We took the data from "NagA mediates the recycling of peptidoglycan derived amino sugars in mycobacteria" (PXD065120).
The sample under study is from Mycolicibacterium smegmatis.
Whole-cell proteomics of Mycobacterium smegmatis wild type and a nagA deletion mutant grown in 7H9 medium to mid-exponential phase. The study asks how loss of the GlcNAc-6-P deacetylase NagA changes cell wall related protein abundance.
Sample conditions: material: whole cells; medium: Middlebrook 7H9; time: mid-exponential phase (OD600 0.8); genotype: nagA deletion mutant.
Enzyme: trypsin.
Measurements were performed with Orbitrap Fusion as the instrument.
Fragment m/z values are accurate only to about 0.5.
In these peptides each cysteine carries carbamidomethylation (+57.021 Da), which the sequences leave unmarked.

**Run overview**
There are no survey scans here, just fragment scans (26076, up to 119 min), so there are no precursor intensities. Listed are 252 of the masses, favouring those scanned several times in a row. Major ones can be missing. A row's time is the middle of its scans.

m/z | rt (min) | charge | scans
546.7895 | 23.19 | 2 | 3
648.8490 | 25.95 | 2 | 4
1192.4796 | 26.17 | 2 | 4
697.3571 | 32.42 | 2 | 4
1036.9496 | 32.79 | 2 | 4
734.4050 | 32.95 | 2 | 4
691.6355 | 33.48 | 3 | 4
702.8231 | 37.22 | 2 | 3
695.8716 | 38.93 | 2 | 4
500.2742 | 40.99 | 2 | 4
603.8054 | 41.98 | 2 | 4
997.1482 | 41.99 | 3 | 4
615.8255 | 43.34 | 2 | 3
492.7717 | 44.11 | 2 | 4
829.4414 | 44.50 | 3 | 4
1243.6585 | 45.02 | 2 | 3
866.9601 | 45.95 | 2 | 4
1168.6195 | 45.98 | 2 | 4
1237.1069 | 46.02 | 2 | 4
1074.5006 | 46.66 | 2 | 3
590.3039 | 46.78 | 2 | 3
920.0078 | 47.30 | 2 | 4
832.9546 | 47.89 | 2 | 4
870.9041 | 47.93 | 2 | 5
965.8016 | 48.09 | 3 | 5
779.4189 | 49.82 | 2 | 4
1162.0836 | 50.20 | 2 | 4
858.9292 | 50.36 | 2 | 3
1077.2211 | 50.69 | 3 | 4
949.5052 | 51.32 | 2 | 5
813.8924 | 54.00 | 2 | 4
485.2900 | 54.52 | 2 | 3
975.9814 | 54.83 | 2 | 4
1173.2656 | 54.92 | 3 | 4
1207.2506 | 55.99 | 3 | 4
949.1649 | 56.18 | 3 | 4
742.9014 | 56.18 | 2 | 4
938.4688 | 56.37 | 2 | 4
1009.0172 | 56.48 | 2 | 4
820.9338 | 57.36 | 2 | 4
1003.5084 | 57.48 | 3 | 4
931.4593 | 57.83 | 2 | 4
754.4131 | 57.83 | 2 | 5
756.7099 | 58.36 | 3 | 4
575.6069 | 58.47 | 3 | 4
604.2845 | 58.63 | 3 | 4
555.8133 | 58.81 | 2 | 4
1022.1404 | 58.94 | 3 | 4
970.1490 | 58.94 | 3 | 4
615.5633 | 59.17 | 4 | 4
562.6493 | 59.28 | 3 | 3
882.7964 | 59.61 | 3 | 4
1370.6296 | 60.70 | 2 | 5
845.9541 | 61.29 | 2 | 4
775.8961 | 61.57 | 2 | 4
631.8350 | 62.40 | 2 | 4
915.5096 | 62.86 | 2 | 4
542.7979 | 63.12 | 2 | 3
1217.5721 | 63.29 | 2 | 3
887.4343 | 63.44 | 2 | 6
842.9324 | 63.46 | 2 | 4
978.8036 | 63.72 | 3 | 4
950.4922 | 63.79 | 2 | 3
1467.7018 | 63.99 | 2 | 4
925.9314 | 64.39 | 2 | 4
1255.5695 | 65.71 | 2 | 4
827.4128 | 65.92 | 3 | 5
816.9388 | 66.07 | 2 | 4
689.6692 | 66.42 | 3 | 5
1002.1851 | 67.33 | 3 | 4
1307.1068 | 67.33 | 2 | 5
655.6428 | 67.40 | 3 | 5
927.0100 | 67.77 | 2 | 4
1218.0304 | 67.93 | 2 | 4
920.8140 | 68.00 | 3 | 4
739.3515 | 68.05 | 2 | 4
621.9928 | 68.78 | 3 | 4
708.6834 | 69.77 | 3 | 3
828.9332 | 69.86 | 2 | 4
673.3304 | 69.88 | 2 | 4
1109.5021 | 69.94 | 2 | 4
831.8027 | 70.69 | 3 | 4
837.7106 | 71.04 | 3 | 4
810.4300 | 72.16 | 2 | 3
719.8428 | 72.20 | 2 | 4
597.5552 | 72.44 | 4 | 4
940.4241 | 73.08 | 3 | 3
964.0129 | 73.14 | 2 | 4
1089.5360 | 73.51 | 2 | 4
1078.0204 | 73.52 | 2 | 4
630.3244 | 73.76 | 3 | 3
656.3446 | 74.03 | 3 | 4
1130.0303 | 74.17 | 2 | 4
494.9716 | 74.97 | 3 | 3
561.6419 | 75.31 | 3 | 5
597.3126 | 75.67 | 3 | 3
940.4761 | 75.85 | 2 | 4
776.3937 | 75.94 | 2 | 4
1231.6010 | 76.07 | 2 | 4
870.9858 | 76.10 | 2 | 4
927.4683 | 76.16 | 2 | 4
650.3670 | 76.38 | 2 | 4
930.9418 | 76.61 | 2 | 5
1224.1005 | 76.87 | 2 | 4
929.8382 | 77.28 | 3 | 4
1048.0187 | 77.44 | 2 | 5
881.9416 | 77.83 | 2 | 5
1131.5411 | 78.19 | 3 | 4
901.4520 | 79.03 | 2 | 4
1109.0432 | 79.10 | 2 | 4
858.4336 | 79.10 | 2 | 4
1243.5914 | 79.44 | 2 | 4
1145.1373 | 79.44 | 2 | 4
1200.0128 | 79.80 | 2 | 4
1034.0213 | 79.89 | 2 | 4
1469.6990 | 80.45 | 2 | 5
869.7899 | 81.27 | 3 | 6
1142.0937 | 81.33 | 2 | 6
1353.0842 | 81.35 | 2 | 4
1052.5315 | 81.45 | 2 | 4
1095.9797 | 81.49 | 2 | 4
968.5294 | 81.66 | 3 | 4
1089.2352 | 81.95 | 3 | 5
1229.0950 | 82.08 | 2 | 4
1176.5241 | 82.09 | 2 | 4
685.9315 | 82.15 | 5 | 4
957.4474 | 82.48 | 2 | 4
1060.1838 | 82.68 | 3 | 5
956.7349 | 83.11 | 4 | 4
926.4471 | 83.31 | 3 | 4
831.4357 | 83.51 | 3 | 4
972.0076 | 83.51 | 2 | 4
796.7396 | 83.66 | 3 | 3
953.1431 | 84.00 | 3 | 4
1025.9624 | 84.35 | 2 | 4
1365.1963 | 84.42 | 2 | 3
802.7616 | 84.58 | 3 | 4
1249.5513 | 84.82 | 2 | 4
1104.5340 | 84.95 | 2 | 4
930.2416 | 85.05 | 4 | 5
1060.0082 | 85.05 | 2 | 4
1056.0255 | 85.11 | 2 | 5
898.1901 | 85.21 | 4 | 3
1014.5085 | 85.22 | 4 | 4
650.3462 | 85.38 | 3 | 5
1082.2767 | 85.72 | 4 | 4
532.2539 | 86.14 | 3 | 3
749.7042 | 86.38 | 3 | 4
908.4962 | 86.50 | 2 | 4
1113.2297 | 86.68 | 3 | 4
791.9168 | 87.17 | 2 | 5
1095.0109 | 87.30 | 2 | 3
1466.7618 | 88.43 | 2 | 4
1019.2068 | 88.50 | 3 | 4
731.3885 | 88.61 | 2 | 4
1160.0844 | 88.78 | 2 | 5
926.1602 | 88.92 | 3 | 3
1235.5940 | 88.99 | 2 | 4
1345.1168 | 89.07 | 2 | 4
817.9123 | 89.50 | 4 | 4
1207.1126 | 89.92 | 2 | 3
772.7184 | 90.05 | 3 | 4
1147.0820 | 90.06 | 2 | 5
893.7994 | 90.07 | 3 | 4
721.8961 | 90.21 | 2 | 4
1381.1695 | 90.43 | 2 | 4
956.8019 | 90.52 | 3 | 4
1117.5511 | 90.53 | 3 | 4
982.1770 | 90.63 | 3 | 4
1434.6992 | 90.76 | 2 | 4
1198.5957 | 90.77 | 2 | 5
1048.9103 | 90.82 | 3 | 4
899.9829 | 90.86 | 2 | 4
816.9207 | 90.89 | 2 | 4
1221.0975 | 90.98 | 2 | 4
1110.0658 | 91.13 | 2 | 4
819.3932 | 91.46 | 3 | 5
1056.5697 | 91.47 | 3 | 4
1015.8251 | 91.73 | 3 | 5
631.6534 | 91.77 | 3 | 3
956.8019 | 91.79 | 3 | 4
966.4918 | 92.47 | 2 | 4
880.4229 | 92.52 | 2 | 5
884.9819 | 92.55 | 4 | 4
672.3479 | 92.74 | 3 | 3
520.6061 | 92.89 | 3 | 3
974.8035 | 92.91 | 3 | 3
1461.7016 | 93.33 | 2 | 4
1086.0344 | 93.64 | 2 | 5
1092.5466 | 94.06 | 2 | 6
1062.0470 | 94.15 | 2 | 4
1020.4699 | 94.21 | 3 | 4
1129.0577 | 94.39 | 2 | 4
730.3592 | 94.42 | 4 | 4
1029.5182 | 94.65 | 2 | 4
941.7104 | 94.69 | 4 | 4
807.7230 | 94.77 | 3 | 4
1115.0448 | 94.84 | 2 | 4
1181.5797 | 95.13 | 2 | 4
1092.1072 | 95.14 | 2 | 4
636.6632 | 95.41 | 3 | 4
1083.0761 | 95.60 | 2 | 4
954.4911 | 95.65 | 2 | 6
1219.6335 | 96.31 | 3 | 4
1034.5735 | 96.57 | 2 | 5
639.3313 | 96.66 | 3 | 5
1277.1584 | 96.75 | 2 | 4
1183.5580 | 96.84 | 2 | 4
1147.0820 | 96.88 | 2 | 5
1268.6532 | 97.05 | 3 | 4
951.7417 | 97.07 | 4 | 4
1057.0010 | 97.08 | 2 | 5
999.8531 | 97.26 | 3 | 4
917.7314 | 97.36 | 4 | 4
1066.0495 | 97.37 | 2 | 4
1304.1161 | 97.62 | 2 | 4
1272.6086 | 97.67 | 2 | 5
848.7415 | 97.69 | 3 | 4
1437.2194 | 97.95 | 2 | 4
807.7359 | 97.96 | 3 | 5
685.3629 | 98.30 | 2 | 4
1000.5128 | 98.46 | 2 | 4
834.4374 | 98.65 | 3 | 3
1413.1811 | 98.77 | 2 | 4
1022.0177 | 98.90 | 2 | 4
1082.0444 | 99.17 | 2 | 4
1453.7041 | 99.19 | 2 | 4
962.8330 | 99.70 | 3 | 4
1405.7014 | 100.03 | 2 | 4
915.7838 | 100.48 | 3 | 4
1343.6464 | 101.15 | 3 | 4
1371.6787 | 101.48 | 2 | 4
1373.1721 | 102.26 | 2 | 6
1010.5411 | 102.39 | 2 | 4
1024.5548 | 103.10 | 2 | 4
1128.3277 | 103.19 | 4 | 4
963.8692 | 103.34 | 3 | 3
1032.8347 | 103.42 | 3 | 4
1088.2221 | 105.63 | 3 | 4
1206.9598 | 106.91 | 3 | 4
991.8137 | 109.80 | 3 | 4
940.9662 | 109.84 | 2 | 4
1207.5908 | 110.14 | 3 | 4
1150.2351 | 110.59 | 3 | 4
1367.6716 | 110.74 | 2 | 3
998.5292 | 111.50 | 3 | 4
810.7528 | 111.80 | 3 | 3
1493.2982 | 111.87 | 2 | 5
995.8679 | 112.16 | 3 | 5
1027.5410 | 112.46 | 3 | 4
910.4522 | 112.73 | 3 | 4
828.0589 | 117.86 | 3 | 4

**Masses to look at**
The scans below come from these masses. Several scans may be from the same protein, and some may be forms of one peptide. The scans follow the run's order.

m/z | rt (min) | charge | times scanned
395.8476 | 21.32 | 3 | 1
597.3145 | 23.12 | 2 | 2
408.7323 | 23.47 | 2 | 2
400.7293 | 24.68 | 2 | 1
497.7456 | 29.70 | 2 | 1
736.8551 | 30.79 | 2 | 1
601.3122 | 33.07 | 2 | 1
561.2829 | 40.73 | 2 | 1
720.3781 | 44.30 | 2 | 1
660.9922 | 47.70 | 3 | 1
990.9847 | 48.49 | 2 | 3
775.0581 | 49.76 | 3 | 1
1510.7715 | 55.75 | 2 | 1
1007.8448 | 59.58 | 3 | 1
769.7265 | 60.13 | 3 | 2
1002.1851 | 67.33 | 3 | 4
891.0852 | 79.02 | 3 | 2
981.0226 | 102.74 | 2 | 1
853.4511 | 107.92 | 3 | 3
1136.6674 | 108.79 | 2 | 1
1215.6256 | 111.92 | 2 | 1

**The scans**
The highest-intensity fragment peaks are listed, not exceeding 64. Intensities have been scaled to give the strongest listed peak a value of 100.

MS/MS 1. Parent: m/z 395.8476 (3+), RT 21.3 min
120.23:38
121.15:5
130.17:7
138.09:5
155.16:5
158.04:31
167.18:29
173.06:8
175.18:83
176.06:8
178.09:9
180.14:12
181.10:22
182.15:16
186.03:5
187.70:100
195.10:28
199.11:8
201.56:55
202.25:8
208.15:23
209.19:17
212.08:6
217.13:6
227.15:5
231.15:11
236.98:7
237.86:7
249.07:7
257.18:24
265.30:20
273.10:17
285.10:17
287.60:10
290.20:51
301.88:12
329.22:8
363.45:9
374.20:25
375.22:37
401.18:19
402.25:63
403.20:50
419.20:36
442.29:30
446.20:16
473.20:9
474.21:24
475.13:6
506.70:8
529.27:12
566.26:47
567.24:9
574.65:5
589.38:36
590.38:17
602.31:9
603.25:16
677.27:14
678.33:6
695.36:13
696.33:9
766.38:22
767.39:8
Assignments: 175.18 (y1 +R) | 290.20 (y2 +D) | 419.20 (y3 +E) | 566.26 (y4 +F) | 695.36 (y5 +E) | 766.38 (y6 +A) | 529.27 (y9²⁺ +PGH) | 506.70 (b9²⁺) | 401.18 (y3-H2O) | 208.15 (b2-H2O) | 402.25 (b4-H2O) | 602.31 (b6-H2O) | 301.88 (b6-H2O²⁺ or y7³⁺) | 120.23 (Imm-F) | 567.24 (y4 13C)
Possible identities:
* QPGHAEFEDR (99%)
Source protein: Succinate--CoA ligase [ADP-forming] subunit beta (sucC, A0R3M4)

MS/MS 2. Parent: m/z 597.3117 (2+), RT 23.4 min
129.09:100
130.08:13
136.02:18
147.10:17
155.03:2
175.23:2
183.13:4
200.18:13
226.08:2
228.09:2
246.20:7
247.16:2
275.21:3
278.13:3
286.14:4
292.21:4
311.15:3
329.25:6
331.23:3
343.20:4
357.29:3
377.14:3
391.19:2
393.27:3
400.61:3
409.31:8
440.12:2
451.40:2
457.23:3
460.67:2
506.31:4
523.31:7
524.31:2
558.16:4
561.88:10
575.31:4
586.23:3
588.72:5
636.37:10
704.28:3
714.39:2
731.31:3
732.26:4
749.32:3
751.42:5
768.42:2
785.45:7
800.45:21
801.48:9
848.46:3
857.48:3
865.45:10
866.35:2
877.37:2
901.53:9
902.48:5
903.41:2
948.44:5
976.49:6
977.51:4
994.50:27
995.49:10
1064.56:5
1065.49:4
Assignments: 147.10 (y1 +K) | 246.20 (y2 +V) | 409.31 (y3 +Y) | 523.31 (y4 +N) | 636.37 (y5 +L) | 751.42 (y6 +D) | 865.45 (y7 +N) | 994.50 (y8 +E) | 561.88 (y9²⁺ +K) | 200.18 (b2 +AK) | 329.25 (b3 +E) | 785.45 (b7) | 948.44 (b8 +Y) | 129.09 (y1-H2O) | 506.31 (y4-NH3) | 848.46 (y7-NH3) | 976.49 (y8-H2O) | 183.13 (b2-NH3) | 311.15 (b3-H2O) | 768.42 (b7-NH3) | 136.02 (Imm-Y) | 524.31 (y4 13C) | 866.35 (y7 13C) | 995.49 (y8 13C)
Possible identities:
* AKENDLNYVK (99%)
Source protein: Succinate--CoA ligase [ADP-forming] subunit beta (sucC, A0R3M4)

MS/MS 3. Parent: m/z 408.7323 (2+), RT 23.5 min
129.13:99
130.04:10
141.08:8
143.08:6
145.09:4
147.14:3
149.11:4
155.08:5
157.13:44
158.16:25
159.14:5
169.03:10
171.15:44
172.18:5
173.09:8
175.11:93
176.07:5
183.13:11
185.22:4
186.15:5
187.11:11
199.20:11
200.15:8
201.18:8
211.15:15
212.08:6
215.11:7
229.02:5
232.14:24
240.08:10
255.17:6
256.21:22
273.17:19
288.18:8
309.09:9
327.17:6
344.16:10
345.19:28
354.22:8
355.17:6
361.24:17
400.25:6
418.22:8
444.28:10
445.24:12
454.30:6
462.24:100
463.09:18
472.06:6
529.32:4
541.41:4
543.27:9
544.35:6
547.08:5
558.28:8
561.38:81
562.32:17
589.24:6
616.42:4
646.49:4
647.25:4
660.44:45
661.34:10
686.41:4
Assignments: 175.11 (y1 +R) | 361.24 (y3 +AD) | 462.24 (y4 +T) | 561.38 (y5 +V) | 660.44 (y6 +V) | 157.13 (b2 +GV) | 256.21 (b3 +V) | 273.17 (y2-NH3) | 344.16 (y3-NH3) | 444.28 (y4-H2O) | 445.24 (y4-NH3) | 129.13 (a2) | 463.09 (y4 13C) | 562.32 (y5 13C) | 661.34 (y6 13C)
Possible identities:
* GVVVTADR (99%)
Source protein: Phosphoribosylamine--glycine ligase (purD, I7GFT2)

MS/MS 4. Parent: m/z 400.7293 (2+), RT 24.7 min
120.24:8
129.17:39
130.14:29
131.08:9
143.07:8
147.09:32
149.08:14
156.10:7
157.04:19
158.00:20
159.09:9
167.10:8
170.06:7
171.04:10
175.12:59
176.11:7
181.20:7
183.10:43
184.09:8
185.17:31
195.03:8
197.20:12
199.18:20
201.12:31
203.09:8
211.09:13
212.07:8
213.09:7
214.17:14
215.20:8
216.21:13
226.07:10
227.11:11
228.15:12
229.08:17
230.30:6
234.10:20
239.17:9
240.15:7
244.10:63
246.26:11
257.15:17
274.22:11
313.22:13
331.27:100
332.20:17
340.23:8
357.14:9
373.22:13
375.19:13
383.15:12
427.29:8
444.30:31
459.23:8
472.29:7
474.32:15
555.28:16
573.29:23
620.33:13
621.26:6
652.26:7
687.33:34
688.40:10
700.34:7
Assignments: 147.09 (y1 +K) | 234.10 (y2 +S) | 331.27 (y3 +P) | 444.30 (y4 +L) | 687.33 (y6 +DQ) | 229.08 (b2 +LD) | 357.14 (b3 +Q) | 129.17 (y1-H2O) | 427.29 (y4-NH3) | 555.28 (y5-NH3) | 211.09 (b2-H2O) | 201.12 (a2) | 688.40 (y6 13C)
Possible identities:
* LDQLPSK (99%)
Source protein: Decaprenylphosphoryl-beta-D-ribose oxidase (dprE1, A0R607)

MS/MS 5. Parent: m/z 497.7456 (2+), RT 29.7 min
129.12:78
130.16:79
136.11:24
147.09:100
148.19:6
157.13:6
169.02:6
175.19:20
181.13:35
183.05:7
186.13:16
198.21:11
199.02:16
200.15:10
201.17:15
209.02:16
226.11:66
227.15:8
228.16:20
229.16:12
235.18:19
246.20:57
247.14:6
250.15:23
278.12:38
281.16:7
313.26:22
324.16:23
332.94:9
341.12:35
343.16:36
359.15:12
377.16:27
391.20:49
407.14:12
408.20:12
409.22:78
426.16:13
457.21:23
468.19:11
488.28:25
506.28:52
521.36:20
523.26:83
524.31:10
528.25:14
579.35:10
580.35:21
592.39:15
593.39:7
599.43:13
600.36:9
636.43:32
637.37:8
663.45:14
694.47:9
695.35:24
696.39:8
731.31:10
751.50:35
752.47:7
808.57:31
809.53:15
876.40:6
Relative to scan 2, this peptide measures about 199.13 Da lighter. Recurring here: scan 2's y1, y2, y3, y4, y5 and y6.
Assignments: 147.09 (y1 +K) | 246.20 (y2 +V) | 409.22 (y3 +Y) | 523.26 (y4 +N) | 636.43 (y5 +L) | 751.50 (y6 +D) | 359.15 (b3 +END) | 129.12 (y1-H2O) | 228.16 (y2-H2O) | 391.20 (y3-H2O) | 226.11 (b2-H2O) | 341.12 (b3-H2O) | 731.31 (b6-H2O) | 136.11 (Imm-Y) | 524.31 (y4 13C) | 637.37 (y5 13C) | 752.47 (y6 13C)
Possible identities:
* ENDLNYVK (99%)
Source protein: Succinate--CoA ligase [ADP-forming] subunit beta (sucC, A0R3M4)

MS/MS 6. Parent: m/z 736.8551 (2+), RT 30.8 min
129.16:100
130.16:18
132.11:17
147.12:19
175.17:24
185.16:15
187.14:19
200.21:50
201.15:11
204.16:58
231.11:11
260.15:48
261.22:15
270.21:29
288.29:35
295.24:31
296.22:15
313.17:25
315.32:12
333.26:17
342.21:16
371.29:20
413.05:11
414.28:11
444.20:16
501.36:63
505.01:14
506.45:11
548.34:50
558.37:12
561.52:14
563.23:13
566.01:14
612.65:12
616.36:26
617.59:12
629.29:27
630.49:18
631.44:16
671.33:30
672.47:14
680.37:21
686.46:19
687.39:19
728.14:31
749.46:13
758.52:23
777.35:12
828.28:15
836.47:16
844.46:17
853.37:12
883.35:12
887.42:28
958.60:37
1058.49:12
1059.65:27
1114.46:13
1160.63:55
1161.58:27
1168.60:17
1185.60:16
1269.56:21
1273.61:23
Assignments: 147.12 (y1 +K) | 204.16 (y2 +G) | 333.26 (y3 +E) | 844.46 (y7) | 1114.46 (y9 +NR) | 1185.60 (y10 +A) | 686.46 (y11²⁺ +W) | 288.29 (b2 +TW) | 629.29 (b5 +ANR) | 1269.56 (b10) | 129.16 (y1-H2O) | 187.14 (y2-NH3) | 1168.60 (y10-NH3) | 270.21 (b2-H2O) | 260.15 (a2) | 728.14 (prec-H2O²⁺)
Possible identities:
* TWANRPWNNEGK (99%)
Source protein: SIMPL domain-containing protein (MSMEG_6215, A0R5J6)

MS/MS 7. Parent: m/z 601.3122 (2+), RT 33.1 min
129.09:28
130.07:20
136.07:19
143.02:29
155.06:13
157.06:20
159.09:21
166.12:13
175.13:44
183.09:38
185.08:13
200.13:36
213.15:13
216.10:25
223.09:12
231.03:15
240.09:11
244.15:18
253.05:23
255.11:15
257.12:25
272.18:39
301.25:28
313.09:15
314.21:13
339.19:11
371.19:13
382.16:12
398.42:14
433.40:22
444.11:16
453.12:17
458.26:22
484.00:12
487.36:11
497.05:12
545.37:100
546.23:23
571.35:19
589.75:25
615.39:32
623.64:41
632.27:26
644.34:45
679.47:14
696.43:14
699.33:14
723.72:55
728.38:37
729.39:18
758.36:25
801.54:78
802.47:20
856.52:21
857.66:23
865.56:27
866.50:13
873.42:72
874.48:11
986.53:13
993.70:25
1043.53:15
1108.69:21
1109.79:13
Assignments: 175.13 (y1 +R) | 272.18 (y2 +P) | 371.19 (y3 +V) | 458.26 (y4 +S) | 545.37 (y5 +S) | 644.34 (y6 +V) | 758.36 (y7 +N) | 873.42 (y8 +D) | 986.53 (y9 +I) | 1043.53 (y10 +G) | 159.09 (b2 +TG) | 216.10 (b3 +G) | 444.11 (b5 +ID) | 157.06 (y1-H2O) | 255.11 (y2-NH3) | 301.25 (a4) | 546.23 (y5 13C) | 874.48 (y8 13C)
Possible identities:
* TGGIDNVSSVPR (99%)
Source protein: SIMPL domain-containing protein (MSMEG_6215, A0R5J6)

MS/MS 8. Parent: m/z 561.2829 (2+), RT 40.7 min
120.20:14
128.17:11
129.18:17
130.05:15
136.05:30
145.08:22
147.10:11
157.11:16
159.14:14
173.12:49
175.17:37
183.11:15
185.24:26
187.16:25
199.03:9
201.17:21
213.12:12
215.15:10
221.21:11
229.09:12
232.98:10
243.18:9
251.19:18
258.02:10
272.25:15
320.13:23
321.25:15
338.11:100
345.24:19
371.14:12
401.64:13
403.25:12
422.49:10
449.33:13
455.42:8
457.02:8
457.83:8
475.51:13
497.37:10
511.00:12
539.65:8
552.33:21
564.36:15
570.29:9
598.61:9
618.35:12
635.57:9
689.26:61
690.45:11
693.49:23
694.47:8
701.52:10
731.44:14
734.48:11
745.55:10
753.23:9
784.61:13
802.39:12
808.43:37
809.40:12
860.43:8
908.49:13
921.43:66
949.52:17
Assignments: 175.17 (y1 +R) | 564.36 (y5) | 693.49 (y6 +E) | 808.43 (y7 +D) | 921.43 (y8 +L) | 201.17 (b2 +VT) | 157.11 (y1-H2O) | 183.11 (b2-H2O) | 173.12 (a2) | 552.33 (prec-H2O²⁺) | 120.20 (Imm-F) | 694.47 (y6 13C) | 809.40 (y7 13C)
Possible identities:
* VTLDENAGFR (99%)
Source protein: Succinate--CoA ligase [ADP-forming] subunit beta (sucC, A0R3M4)

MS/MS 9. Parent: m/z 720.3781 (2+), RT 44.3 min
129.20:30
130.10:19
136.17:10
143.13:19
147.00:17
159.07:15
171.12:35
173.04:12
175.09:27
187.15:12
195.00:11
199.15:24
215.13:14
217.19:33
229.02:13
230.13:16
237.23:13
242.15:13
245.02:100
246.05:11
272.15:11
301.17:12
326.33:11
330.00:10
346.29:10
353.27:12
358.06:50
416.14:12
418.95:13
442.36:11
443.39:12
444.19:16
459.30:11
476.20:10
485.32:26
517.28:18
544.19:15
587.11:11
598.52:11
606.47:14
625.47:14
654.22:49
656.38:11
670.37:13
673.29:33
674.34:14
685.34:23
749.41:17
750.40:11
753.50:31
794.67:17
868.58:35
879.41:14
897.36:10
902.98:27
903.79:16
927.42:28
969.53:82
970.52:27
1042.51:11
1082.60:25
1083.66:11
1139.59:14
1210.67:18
Assignments: 175.09 (y1 +R) | 416.14 (y4 +AAV) | 517.28 (y5 +T) | 654.22 (y6 +H) | 753.50 (y7 +V) | 868.58 (y8 +D) | 969.53 (y9 +T) | 485.32 (y9²⁺) | 1082.60 (y10 +I) | 598.52 (y11²⁺ +L) | 245.02 (b2 +DE) | 358.06 (b3 +L) | 217.19 (a2) | 544.19 (a5) | 970.52 (y9 13C) | 1083.66 (y10 13C)
Possible identities:
* DELITDVHTAAVR (99%)
Source protein: SIMPL domain-containing protein (MSMEG_6215, A0R5J6)

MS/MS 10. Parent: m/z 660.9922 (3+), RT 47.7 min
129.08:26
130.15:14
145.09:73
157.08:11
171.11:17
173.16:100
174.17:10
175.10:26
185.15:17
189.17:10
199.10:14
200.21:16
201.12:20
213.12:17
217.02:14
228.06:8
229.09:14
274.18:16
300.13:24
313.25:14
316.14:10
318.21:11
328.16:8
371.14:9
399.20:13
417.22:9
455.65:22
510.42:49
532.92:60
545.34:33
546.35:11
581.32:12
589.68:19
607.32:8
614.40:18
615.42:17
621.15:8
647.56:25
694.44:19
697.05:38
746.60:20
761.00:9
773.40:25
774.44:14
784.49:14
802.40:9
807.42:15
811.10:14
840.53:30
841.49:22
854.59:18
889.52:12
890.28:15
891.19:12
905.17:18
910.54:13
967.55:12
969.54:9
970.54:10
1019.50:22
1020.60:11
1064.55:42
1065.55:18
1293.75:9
Assignments: 175.10 (y1 +R) | 545.34 (y5) | 773.40 (y7 +LD) | 910.54 (y8 +H) | 967.55 (y9 +G) | 1064.55 (y10 +P) | 532.92 (y10²⁺) | 589.68 (y11²⁺ +N) | 647.56 (y12²⁺ +D) | 697.05 (y13²⁺ +V) | 746.60 (y14²⁺ +V) | 811.10 (y15²⁺ +E) | 854.59 (y16²⁺ +S) | 905.17 (y17²⁺ +T) | 173.16 (b2 +TA) | 274.18 (b3 +T) | 157.08 (y1-H2O) | 145.09 (a2) | 546.35 (y5 13C) | 774.44 (y7 13C) | 1065.55 (y10 13C)
Possible identities:
* TATSEVVDNPGHLDAALDR (99%)
Source protein: Phosphoribosylamine--glycine ligase (purD, I7GFT2)

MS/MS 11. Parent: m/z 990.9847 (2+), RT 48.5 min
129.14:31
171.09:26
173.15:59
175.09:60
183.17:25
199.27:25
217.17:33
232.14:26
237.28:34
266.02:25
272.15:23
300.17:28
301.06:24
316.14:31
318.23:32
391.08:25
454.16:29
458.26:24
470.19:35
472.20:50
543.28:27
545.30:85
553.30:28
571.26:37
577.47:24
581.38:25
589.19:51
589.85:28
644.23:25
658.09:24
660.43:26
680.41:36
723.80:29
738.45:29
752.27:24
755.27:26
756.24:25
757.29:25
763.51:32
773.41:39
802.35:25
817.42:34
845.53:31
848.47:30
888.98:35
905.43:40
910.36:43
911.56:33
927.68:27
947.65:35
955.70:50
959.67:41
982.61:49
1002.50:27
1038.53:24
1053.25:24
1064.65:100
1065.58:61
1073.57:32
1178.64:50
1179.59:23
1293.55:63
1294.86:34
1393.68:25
The same neutral mass as scan 10, at another charge. The peaks in common include that scan's b2, y1, y5, y7, y8, y10, y11²⁺ and y17²⁺.
Assignments: 175.09 (y1 +R) | 545.30 (y5) | 773.41 (y7 +LD) | 910.36 (y8 +H) | 1064.65 (y10 +PG) | 1178.64 (y11 +N) | 589.85 (y11²⁺) | 1293.55 (y12 +D) | 905.43 (y17²⁺) | 173.15 (b2 +TA) | 589.19 (b6) | 272.15 (y2-H2O) | 755.27 (y7-H2O) | 472.20 (b5-H2O) | 571.26 (b6-H2O) | 660.43 (y6 or a7) | 1065.58 (y10 13C) | 1179.59 (y11 13C)
Possible identities:
* TATSEVVDNPGHLDAALDR (99%)
Source protein: Phosphoribosylamine--glycine ligase (purD, I7GFT2)

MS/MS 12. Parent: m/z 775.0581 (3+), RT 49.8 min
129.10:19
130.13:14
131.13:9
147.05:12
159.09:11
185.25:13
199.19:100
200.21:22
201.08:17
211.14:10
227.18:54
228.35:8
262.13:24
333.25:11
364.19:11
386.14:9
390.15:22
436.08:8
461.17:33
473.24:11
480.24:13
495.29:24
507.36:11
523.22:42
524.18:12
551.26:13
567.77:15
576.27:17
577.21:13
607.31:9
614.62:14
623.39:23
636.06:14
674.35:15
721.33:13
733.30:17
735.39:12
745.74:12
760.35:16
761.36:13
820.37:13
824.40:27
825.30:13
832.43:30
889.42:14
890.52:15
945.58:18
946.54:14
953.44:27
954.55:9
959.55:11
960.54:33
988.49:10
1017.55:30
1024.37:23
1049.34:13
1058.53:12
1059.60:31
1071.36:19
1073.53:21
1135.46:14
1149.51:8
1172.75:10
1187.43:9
Assignments: 147.05 (y1 +K) | 262.13 (y2 +D) | 333.25 (y3 +A) | 390.15 (y4 +G) | 461.17 (y5 +A) | 576.27 (y6 +D) | 824.40 (y8 +TM(+15.99)) | 953.44 (y9 +E) | 1024.37 (y10 +A) | 1049.34 (y20²⁺) | 227.18 (b2 +IL) | 959.55 (b9) | 1058.53 (b10 +V) | 129.10 (y1-H2O) | 1135.46 (y11-NH3) | 199.19 (a2) | 480.24 (b5-H2O or b9²⁺) | 825.30 (y8 13C) | 954.55 (y9 13C)
Possible identities:
* ILAEANHPLVIQAETM(+15.99)DAGADK (99%)
Source protein: Succinate--CoA ligase [ADP-forming] subunit beta (sucC, A0R3M4)

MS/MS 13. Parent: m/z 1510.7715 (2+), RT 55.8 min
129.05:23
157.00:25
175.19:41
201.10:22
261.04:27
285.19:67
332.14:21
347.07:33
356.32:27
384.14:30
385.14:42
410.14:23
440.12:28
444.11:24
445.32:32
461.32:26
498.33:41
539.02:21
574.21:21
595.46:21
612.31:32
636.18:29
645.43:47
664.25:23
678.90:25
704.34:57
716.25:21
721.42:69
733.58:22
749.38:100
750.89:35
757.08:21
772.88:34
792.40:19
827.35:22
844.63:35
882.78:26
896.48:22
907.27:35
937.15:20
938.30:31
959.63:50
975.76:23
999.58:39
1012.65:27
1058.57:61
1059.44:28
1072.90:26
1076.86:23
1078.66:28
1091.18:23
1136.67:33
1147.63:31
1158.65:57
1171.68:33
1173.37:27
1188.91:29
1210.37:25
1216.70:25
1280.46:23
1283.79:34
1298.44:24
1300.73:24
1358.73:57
Against scan 12, this peptide measures about 697.38 Da heavier. The peaks in common include that scan's b10. Shifted by that mass: that scan's y1 to 844.63 (y8 here), y5 to 1158.65 (y12 here).
Assignments: 261.04 (y2 +NK) | 332.14 (y3 +A) | 445.32 (y4 +L) | 574.21 (y5 +E) | 645.43 (y6 +A) | 844.63 (y8 +KA) | 1158.65 (y12) | 1136.67 (y22²⁺) | 498.33 (b5) | 612.31 (b6 +N) | 749.38 (b7 +H) | 1058.57 (b10 +PLV) | 1171.68 (b11 +I) | 129.05 (y1-H2O) | 1012.65 (y10-H2O) | 595.46 (b6-NH3) | 721.42 (a7) | 959.63 (y9 or b9) | 1059.44 (b10 13C)
Possible identities:
* ILAEANHPLVIQAETM(+15.99)DAGADKAAELANK (99%)
Source protein: Succinate--CoA ligase [ADP-forming] subunit beta (sucC, A0R3M4)

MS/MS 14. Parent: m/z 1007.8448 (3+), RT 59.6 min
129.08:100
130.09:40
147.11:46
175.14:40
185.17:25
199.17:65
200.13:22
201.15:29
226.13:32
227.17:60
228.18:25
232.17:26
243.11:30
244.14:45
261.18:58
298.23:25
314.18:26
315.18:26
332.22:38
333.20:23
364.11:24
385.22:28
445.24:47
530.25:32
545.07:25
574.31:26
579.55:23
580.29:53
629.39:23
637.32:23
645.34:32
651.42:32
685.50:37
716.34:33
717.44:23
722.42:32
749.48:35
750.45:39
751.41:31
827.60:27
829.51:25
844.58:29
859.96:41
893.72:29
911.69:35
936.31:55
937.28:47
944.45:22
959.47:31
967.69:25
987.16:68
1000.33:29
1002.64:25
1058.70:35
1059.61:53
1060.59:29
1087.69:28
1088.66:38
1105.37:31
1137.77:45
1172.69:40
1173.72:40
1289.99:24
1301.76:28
Compared with scan 13, this peptide measures about 0.98 Da heavier. The peaks in common include scan 13's y2, y3, y4, y5, y6 and y8.
Assignments: 147.11 (y1 +K) | 261.18 (y2 +N) | 332.22 (y3 +A) | 445.24 (y4 +L) | 574.31 (y5 +E) | 645.34 (y6 +A) | 716.34 (y7 +A) | 844.58 (y8 +K) | 959.47 (y9 +D) | 1087.69 (y11 +GA) | 637.32 (y13²⁺ +DA) | 227.17 (b2 +IL) | 298.23 (b3 +A) | 750.45 (b7) | 1059.61 (b10 +PLV) | 530.25 (b10²⁺) | 1172.69 (b11 +I) | 129.08 (y1-H2O) | 243.11 (y2-H2O) | 314.18 (y3-H2O) | 315.18 (y3-NH3) | 829.51 (b8-H2O) | 199.17 (a2) | 1060.59 (b10 13C)
Possible identities:
* ILAEAN(+0.98)HPLVIQAETM(+15.99)DAGADKAAELANK (90%)
Source protein: Succinate--CoA ligase [ADP-forming] subunit beta (sucC, A0R3M4)

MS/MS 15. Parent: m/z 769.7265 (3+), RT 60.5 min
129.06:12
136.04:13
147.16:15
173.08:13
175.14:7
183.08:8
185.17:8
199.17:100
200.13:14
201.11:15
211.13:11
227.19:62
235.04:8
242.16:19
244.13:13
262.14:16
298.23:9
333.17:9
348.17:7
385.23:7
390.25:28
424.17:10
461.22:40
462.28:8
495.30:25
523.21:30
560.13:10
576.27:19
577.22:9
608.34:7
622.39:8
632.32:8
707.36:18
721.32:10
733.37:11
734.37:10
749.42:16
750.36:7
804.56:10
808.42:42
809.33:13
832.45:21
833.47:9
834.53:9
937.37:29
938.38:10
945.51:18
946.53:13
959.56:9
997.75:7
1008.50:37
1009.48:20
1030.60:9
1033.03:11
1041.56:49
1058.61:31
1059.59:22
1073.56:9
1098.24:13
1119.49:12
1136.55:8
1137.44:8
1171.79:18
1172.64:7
Relative to scan 12, the neutral mass is about 15.99 Da lighter. The peaks in common include that scan's b2, b10, y1, y2, y3, y4, y5 and y6. Moved by the same mass: that scan's y8 to 808.42, y9 to 937.37, y10 to 1008.50.
Assignments: 147.16 (y1 +K) | 262.14 (y2 +D) | 333.17 (y3 +A) | 390.25 (y4 +G) | 461.22 (y5 +A) | 576.27 (y6 +D) | 707.36 (y7 +M) | 808.42 (y8 +T) | 937.37 (y9 +E) | 1008.50 (y10 +A) | 1136.55 (y11 +Q) | 227.19 (b2 +IL) | 298.23 (b3 +A) | 749.42 (b7) | 1058.61 (b10 +PLV) | 1171.79 (b11 +I) | 244.13 (y2-H2O) | 1119.49 (y11-NH3) | 199.17 (a2) | 1030.60 (a10) | 959.56 (b9 or b18²⁺) | 462.28 (y5 13C) | 577.22 (y6 13C) | 809.33 (y8 13C) | 938.38 (y9 13C) | 1009.48 (y10 13C) | 1059.59 (b10 13C) | 1172.64 (b11 13C)
Possible identities:
* ILAEANHPLVIQAETMDAGADK (99%)
Source protein: Succinate--CoA ligase [ADP-forming] subunit beta (sucC, A0R3M4)

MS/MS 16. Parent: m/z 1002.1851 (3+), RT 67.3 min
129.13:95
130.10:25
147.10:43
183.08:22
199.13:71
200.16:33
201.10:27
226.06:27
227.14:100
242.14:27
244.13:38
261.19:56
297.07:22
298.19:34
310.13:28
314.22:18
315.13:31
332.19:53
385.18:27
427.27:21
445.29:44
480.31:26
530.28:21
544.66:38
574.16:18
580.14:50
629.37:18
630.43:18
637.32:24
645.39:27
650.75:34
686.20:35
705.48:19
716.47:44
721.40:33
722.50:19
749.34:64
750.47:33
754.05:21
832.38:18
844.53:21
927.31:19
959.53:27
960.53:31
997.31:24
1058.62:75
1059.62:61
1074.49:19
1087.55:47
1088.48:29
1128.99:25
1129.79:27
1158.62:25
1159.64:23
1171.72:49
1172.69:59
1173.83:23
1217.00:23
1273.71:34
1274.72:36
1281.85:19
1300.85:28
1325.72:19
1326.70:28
Relative to scan 13, this peptide measures about 15.99 Da lighter. Recurring here: that scan's b10, b11, y2, y3, y4, y6, y8 and y12. Shifted by that mass, divided by the ion's charge: scan 13's y22²⁺ to 1128.99.
Assignments: 147.10 (y1 +K) | 261.19 (y2 +N) | 332.19 (y3 +A) | 445.29 (y4 +L) | 645.39 (y6 +AE) | 716.47 (y7 +A) | 844.53 (y8 +K) | 1087.55 (y11 +GAD) | 1158.62 (y12 +A) | 1273.71 (y13 +D) | 637.32 (y13²⁺) | 1128.99 (y22²⁺) | 227.14 (b2 +IL) | 298.19 (b3 +A) | 427.27 (b4 +E) | 749.34 (b7 +ANH) | 1058.62 (b10 +PLV) | 530.28 (b10²⁺) | 1171.72 (b11 +I) | 686.20 (b13²⁺ +QA) | 129.13 (y1-H2O) | 314.22 (y3-H2O) | 199.13 (a2) | 959.53 (y9 or b9) | 1059.62 (b10 13C) | 1088.48 (y11 13C) | 1159.64 (y12 13C)
Possible identities:
* ILAEANHPLVIQAETMDAGADKAAELANK (99%)
Source protein: Succinate--CoA ligase [ADP-forming] subunit beta (sucC, A0R3M4)

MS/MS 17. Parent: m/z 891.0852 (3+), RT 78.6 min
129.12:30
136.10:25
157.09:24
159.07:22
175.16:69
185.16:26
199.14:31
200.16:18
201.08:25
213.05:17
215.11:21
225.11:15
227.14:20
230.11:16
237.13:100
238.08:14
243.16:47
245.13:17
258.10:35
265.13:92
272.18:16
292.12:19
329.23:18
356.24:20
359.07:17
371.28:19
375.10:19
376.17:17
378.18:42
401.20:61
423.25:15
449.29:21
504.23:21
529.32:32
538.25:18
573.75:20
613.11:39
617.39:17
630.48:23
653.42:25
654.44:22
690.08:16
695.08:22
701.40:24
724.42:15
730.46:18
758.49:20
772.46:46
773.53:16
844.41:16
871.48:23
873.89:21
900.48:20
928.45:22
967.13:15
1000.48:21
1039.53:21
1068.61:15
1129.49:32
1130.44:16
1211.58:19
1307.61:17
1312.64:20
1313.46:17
Assignments: 175.16 (y1 +R) | 401.20 (y3 +PE) | 201.08 (y3²⁺) | 529.32 (y4 +K) | 630.48 (y5 +T) | 701.40 (y6 +A) | 772.46 (y7 +A) | 871.48 (y8 +V) | 1000.48 (y9 +E) | 1129.49 (y10 +E) | 873.89 (y16²⁺) | 265.13 (b2 +TY) | 378.18 (b3 +L) | 449.29 (b4 +A) | 157.09 (y1-H2O) | 237.13 (a2) | 136.10 (Imm-Y) | 773.53 (y7 13C) | 1130.44 (y10 13C)
Possible identities:
* TYLAMCSVEGGMEIEEVAATKPER (99%)
Source protein: Succinate--CoA ligase [ADP-forming] subunit beta (sucC, A0R3M4)

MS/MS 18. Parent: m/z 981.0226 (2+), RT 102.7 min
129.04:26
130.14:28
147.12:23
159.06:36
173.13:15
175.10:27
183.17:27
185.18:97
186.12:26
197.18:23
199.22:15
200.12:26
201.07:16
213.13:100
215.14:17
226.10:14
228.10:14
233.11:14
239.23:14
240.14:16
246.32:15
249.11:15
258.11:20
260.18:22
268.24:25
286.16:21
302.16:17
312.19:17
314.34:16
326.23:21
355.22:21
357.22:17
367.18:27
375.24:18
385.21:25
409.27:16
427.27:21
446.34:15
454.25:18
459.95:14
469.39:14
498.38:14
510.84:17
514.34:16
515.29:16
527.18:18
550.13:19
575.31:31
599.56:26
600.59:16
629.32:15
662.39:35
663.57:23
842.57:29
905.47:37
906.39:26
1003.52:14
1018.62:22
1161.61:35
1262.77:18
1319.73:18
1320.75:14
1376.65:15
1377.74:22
Assignments: 147.12 (y1 +K) | 260.18 (y2 +L) | 375.24 (y3 +D) | 575.31 (y5 +AE) | 662.39 (y6 +S) | 905.47 (y8 +GW) | 1018.62 (y9 +L) | 1262.77 (y11 +PF) | 1319.73 (y12 +G) | 1376.65 (y13 +G) | 213.13 (b2 +IV) | 326.23 (b3 +L) | 427.27 (b4 +T) | 498.38 (b5 +A) | 129.04 (y1-H2O) | 130.14 (y1-NH3) | 357.22 (y3-H2O) | 409.27 (b4-H2O) | 185.18 (a2) | 159.06 (Imm-W) | 906.39 (y8 13C) | 1320.75 (y12 13C)
Possible identities:
* IVLTASGGPFLGWSAEDLK (99%)
Source protein: 1-deoxy-D-xylulose 5-phosphate reductoisomerase (dxr, A0QVH7)

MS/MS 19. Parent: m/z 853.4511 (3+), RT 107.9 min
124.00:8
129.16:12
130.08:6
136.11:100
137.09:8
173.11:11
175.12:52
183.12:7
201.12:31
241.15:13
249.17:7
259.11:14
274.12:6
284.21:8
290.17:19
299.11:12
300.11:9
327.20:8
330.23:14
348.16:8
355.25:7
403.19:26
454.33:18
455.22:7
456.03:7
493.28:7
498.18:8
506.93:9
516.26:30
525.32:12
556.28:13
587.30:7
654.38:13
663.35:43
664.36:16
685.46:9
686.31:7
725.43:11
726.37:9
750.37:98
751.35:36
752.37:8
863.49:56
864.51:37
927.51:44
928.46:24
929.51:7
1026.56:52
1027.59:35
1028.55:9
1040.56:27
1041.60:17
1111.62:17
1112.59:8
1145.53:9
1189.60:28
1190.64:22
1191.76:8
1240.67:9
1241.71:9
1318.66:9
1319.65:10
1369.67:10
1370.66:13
Assignments: 175.12 (y1 +R) | 290.17 (y2 +D) | 403.19 (y3 +L) | 516.26 (y4 +L) | 663.35 (y5 +F) | 750.37 (y6 +S) | 863.49 (y7 +I) | 1026.56 (y8 +Y) | 1189.60 (y9 +Y) | 1318.66 (y10 +E) | 355.25 (b3 +KLL) | 454.33 (b4 +V) | 525.32 (b5 +A) | 654.38 (b6 +E) | 725.43 (b7 +A) | 927.51 (b9 +SD) | 1040.56 (b10 +I) | 1111.62 (b11 +A) | 556.28 (b11²⁺) | 1240.67 (b12 +E) | 1369.67 (b13 +E) | 685.46 (b13²⁺) | 327.20 (a3) | 136.11 (Imm-Y) | 455.22 (b4 13C) | 664.36 (y5 13C) | 751.35 (y6 13C) | 864.51 (y7 13C) | 928.46 (b9 13C) | 1027.59 (y8 13C) | 1041.60 (b10 13C) | 1112.59 (b11 13C) | 1190.64 (y9 13C)
Possible identities:
* KLLVAEASDIAEEYYISFLLDR (99%)
Source protein: Succinate--CoA ligase [ADP-forming] subunit beta (sucC, A0R3M4)

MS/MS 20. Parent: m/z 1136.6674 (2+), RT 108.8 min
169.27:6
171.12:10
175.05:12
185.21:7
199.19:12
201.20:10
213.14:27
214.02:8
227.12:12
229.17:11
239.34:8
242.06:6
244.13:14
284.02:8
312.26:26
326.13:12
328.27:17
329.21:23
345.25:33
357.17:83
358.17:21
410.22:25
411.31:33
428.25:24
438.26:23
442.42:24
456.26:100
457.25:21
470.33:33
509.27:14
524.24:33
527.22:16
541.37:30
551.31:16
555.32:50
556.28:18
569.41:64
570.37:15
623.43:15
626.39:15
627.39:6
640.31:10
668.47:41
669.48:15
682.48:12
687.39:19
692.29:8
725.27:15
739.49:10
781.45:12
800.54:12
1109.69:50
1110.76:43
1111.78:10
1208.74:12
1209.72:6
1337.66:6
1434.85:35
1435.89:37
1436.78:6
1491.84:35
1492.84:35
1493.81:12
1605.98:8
Assignments: 175.05 (y1 +R) | 345.25 (y3 +AV) | 687.39 (y7) | 800.54 (y8 +L) | 1109.69 (y11 +PLV) | 555.32 (y11²⁺) | 1208.74 (y12 +V) | 1337.66 (y13 +E) | 1434.85 (y14 +P) | 1491.84 (y15 +G) | 171.12 (b2 +IG) | 242.06 (b3 +A) | 357.17 (b4 +D) | 470.33 (b5 +L) | 569.41 (b6 +V) | 668.47 (b7 +V) | 781.45 (b8 +I) | 328.27 (y3-NH3) | 551.31 (b6-H2O) | 329.21 (a4) | 541.37 (a6) | 358.17 (b4 13C) | 570.37 (b6 13C) | 669.48 (b7 13C) | 1110.76 (y11 13C) | 1209.72 (y12 13C) | 1435.89 (y14 13C) | 1492.84 (y15 13C)
Possible identities:
* IGADLVVIGPEVPLVLGVADAVR (99%)
Source protein: Phosphoribosylamine--glycine ligase (purD, I7GFT2)

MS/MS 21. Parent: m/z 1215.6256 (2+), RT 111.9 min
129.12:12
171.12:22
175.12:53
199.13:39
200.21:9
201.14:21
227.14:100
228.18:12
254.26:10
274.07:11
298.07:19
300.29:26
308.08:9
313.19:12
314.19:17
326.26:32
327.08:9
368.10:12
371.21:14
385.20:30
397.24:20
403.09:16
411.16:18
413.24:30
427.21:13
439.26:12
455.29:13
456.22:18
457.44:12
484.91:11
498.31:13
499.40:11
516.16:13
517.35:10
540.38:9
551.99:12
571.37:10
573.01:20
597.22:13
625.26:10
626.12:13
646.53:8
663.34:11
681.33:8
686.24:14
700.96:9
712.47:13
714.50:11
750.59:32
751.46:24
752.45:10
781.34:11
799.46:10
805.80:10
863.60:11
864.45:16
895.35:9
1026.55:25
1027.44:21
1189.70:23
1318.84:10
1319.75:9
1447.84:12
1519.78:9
Compared with scan 19, the neutral mass is about 128.09 Da lighter. Recurring here: scan 19's y1, y3, y5, y6, y7, y8 and y9. Shifted by that mass: that scan's b3 to 227.14 (b2 here), b4 to 326.26 (b3 here), b5 to 397.24 (b4 here), b7 to 597.22 (b6 here), b9 to 799.46 (b8 here).
Assignments: 175.12 (y1 +R) | 403.09 (y3 +LD) | 663.34 (y5 +FL) | 750.59 (y6 +S) | 863.60 (y7 +I) | 1026.55 (y8 +Y) | 1189.70 (y9 +Y) | 1447.84 (y11 +EE) | 227.14 (b2 +LL) | 326.26 (b3 +V) | 397.24 (b4 +A) | 597.22 (b6 +EA) | 799.46 (b8 +SD) | 385.20 (y3-H2O) | 781.34 (b8-H2O) | 199.13 (a2) | 498.31 (a5 or y4-H2O) | 1027.44 (y8 13C)
Possible identities:
* LLVAEASDIAEEYYISFLLDR (99%)
Source protein: Succinate--CoA ligase [ADP-forming] subunit beta (sucC, A0R3M4)

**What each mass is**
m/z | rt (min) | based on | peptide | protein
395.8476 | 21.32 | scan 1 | QPGHAEFEDR | sucC
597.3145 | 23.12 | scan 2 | AKENDLNYVK | sucC
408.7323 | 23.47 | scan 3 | GVVVTADR | purD
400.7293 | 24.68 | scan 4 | LDQLPSK | dprE1
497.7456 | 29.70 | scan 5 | ENDLNYVK | sucC
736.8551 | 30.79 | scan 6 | TWANRPWNNEGK | SIMPL domain-containing protein (A0R5J6)
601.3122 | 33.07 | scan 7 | TGGIDNVSSVPR | SIMPL domain-containing protein (A0R5J6)
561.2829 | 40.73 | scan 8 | VTLDENAGFR | sucC
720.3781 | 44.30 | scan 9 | DELITDVHTAAVR | SIMPL domain-containing protein (A0R5J6)
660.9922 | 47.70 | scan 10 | TATSEVVDNPGHLDAALDR | purD
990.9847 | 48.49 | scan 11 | TATSEVVDNPGHLDAALDR | purD
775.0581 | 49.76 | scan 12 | ILAEANHPLVIQAETM(+15.99)DAGADK | sucC
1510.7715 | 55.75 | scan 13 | ILAEANHPLVIQAETM(+15.99)DAGADKAAELANK | sucC
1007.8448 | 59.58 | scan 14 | ILAEAN(+0.98)HPLVIQAETM(+15.99)DAGADKAAELANK | sucC
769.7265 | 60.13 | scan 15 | ILAEANHPLVIQAETMDAGADK | sucC
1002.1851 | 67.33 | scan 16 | ILAEANHPLVIQAETMDAGADKAAELANK | sucC
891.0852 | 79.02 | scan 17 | TYLAMCSVEGGMEIEEVAATKPER | sucC
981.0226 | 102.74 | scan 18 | IVLTASGGPFLGWSAEDLK | dxr
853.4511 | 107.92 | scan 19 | KLLVAEASDIAEEYYISFLLDR | sucC
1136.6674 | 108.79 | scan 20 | IGADLVVIGPEVPLVLGVADAVR | purD
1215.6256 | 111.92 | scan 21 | LLVAEASDIAEEYYISFLLDR | sucC

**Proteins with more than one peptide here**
- Scans 1, 2, 5, 8, 12, 13, 14, 15, 16, 17, 19 and 21: 9 peptides of Succinate--CoA ligase [ADP-forming] subunit beta (sucC, A0R3M4). These scans cover residues 87-108, 112-135, 208-227, 237-246 and 359-387 of its 387 residues.
- Scans 3, 10, 11 and 20: 3 peptides of Phosphoribosylamine--glycine ligase (purD, I7GFT2). These scans cover residues 61-83, 117-135 and 157-164 of its 422 residues.
- Scans 6, 7 and 9: 3 peptides of SIMPL domain-containing protein (MSMEG_6215, A0R5J6). These scans cover residues 2-13, 90-101 and 152-164 of its 241 residues.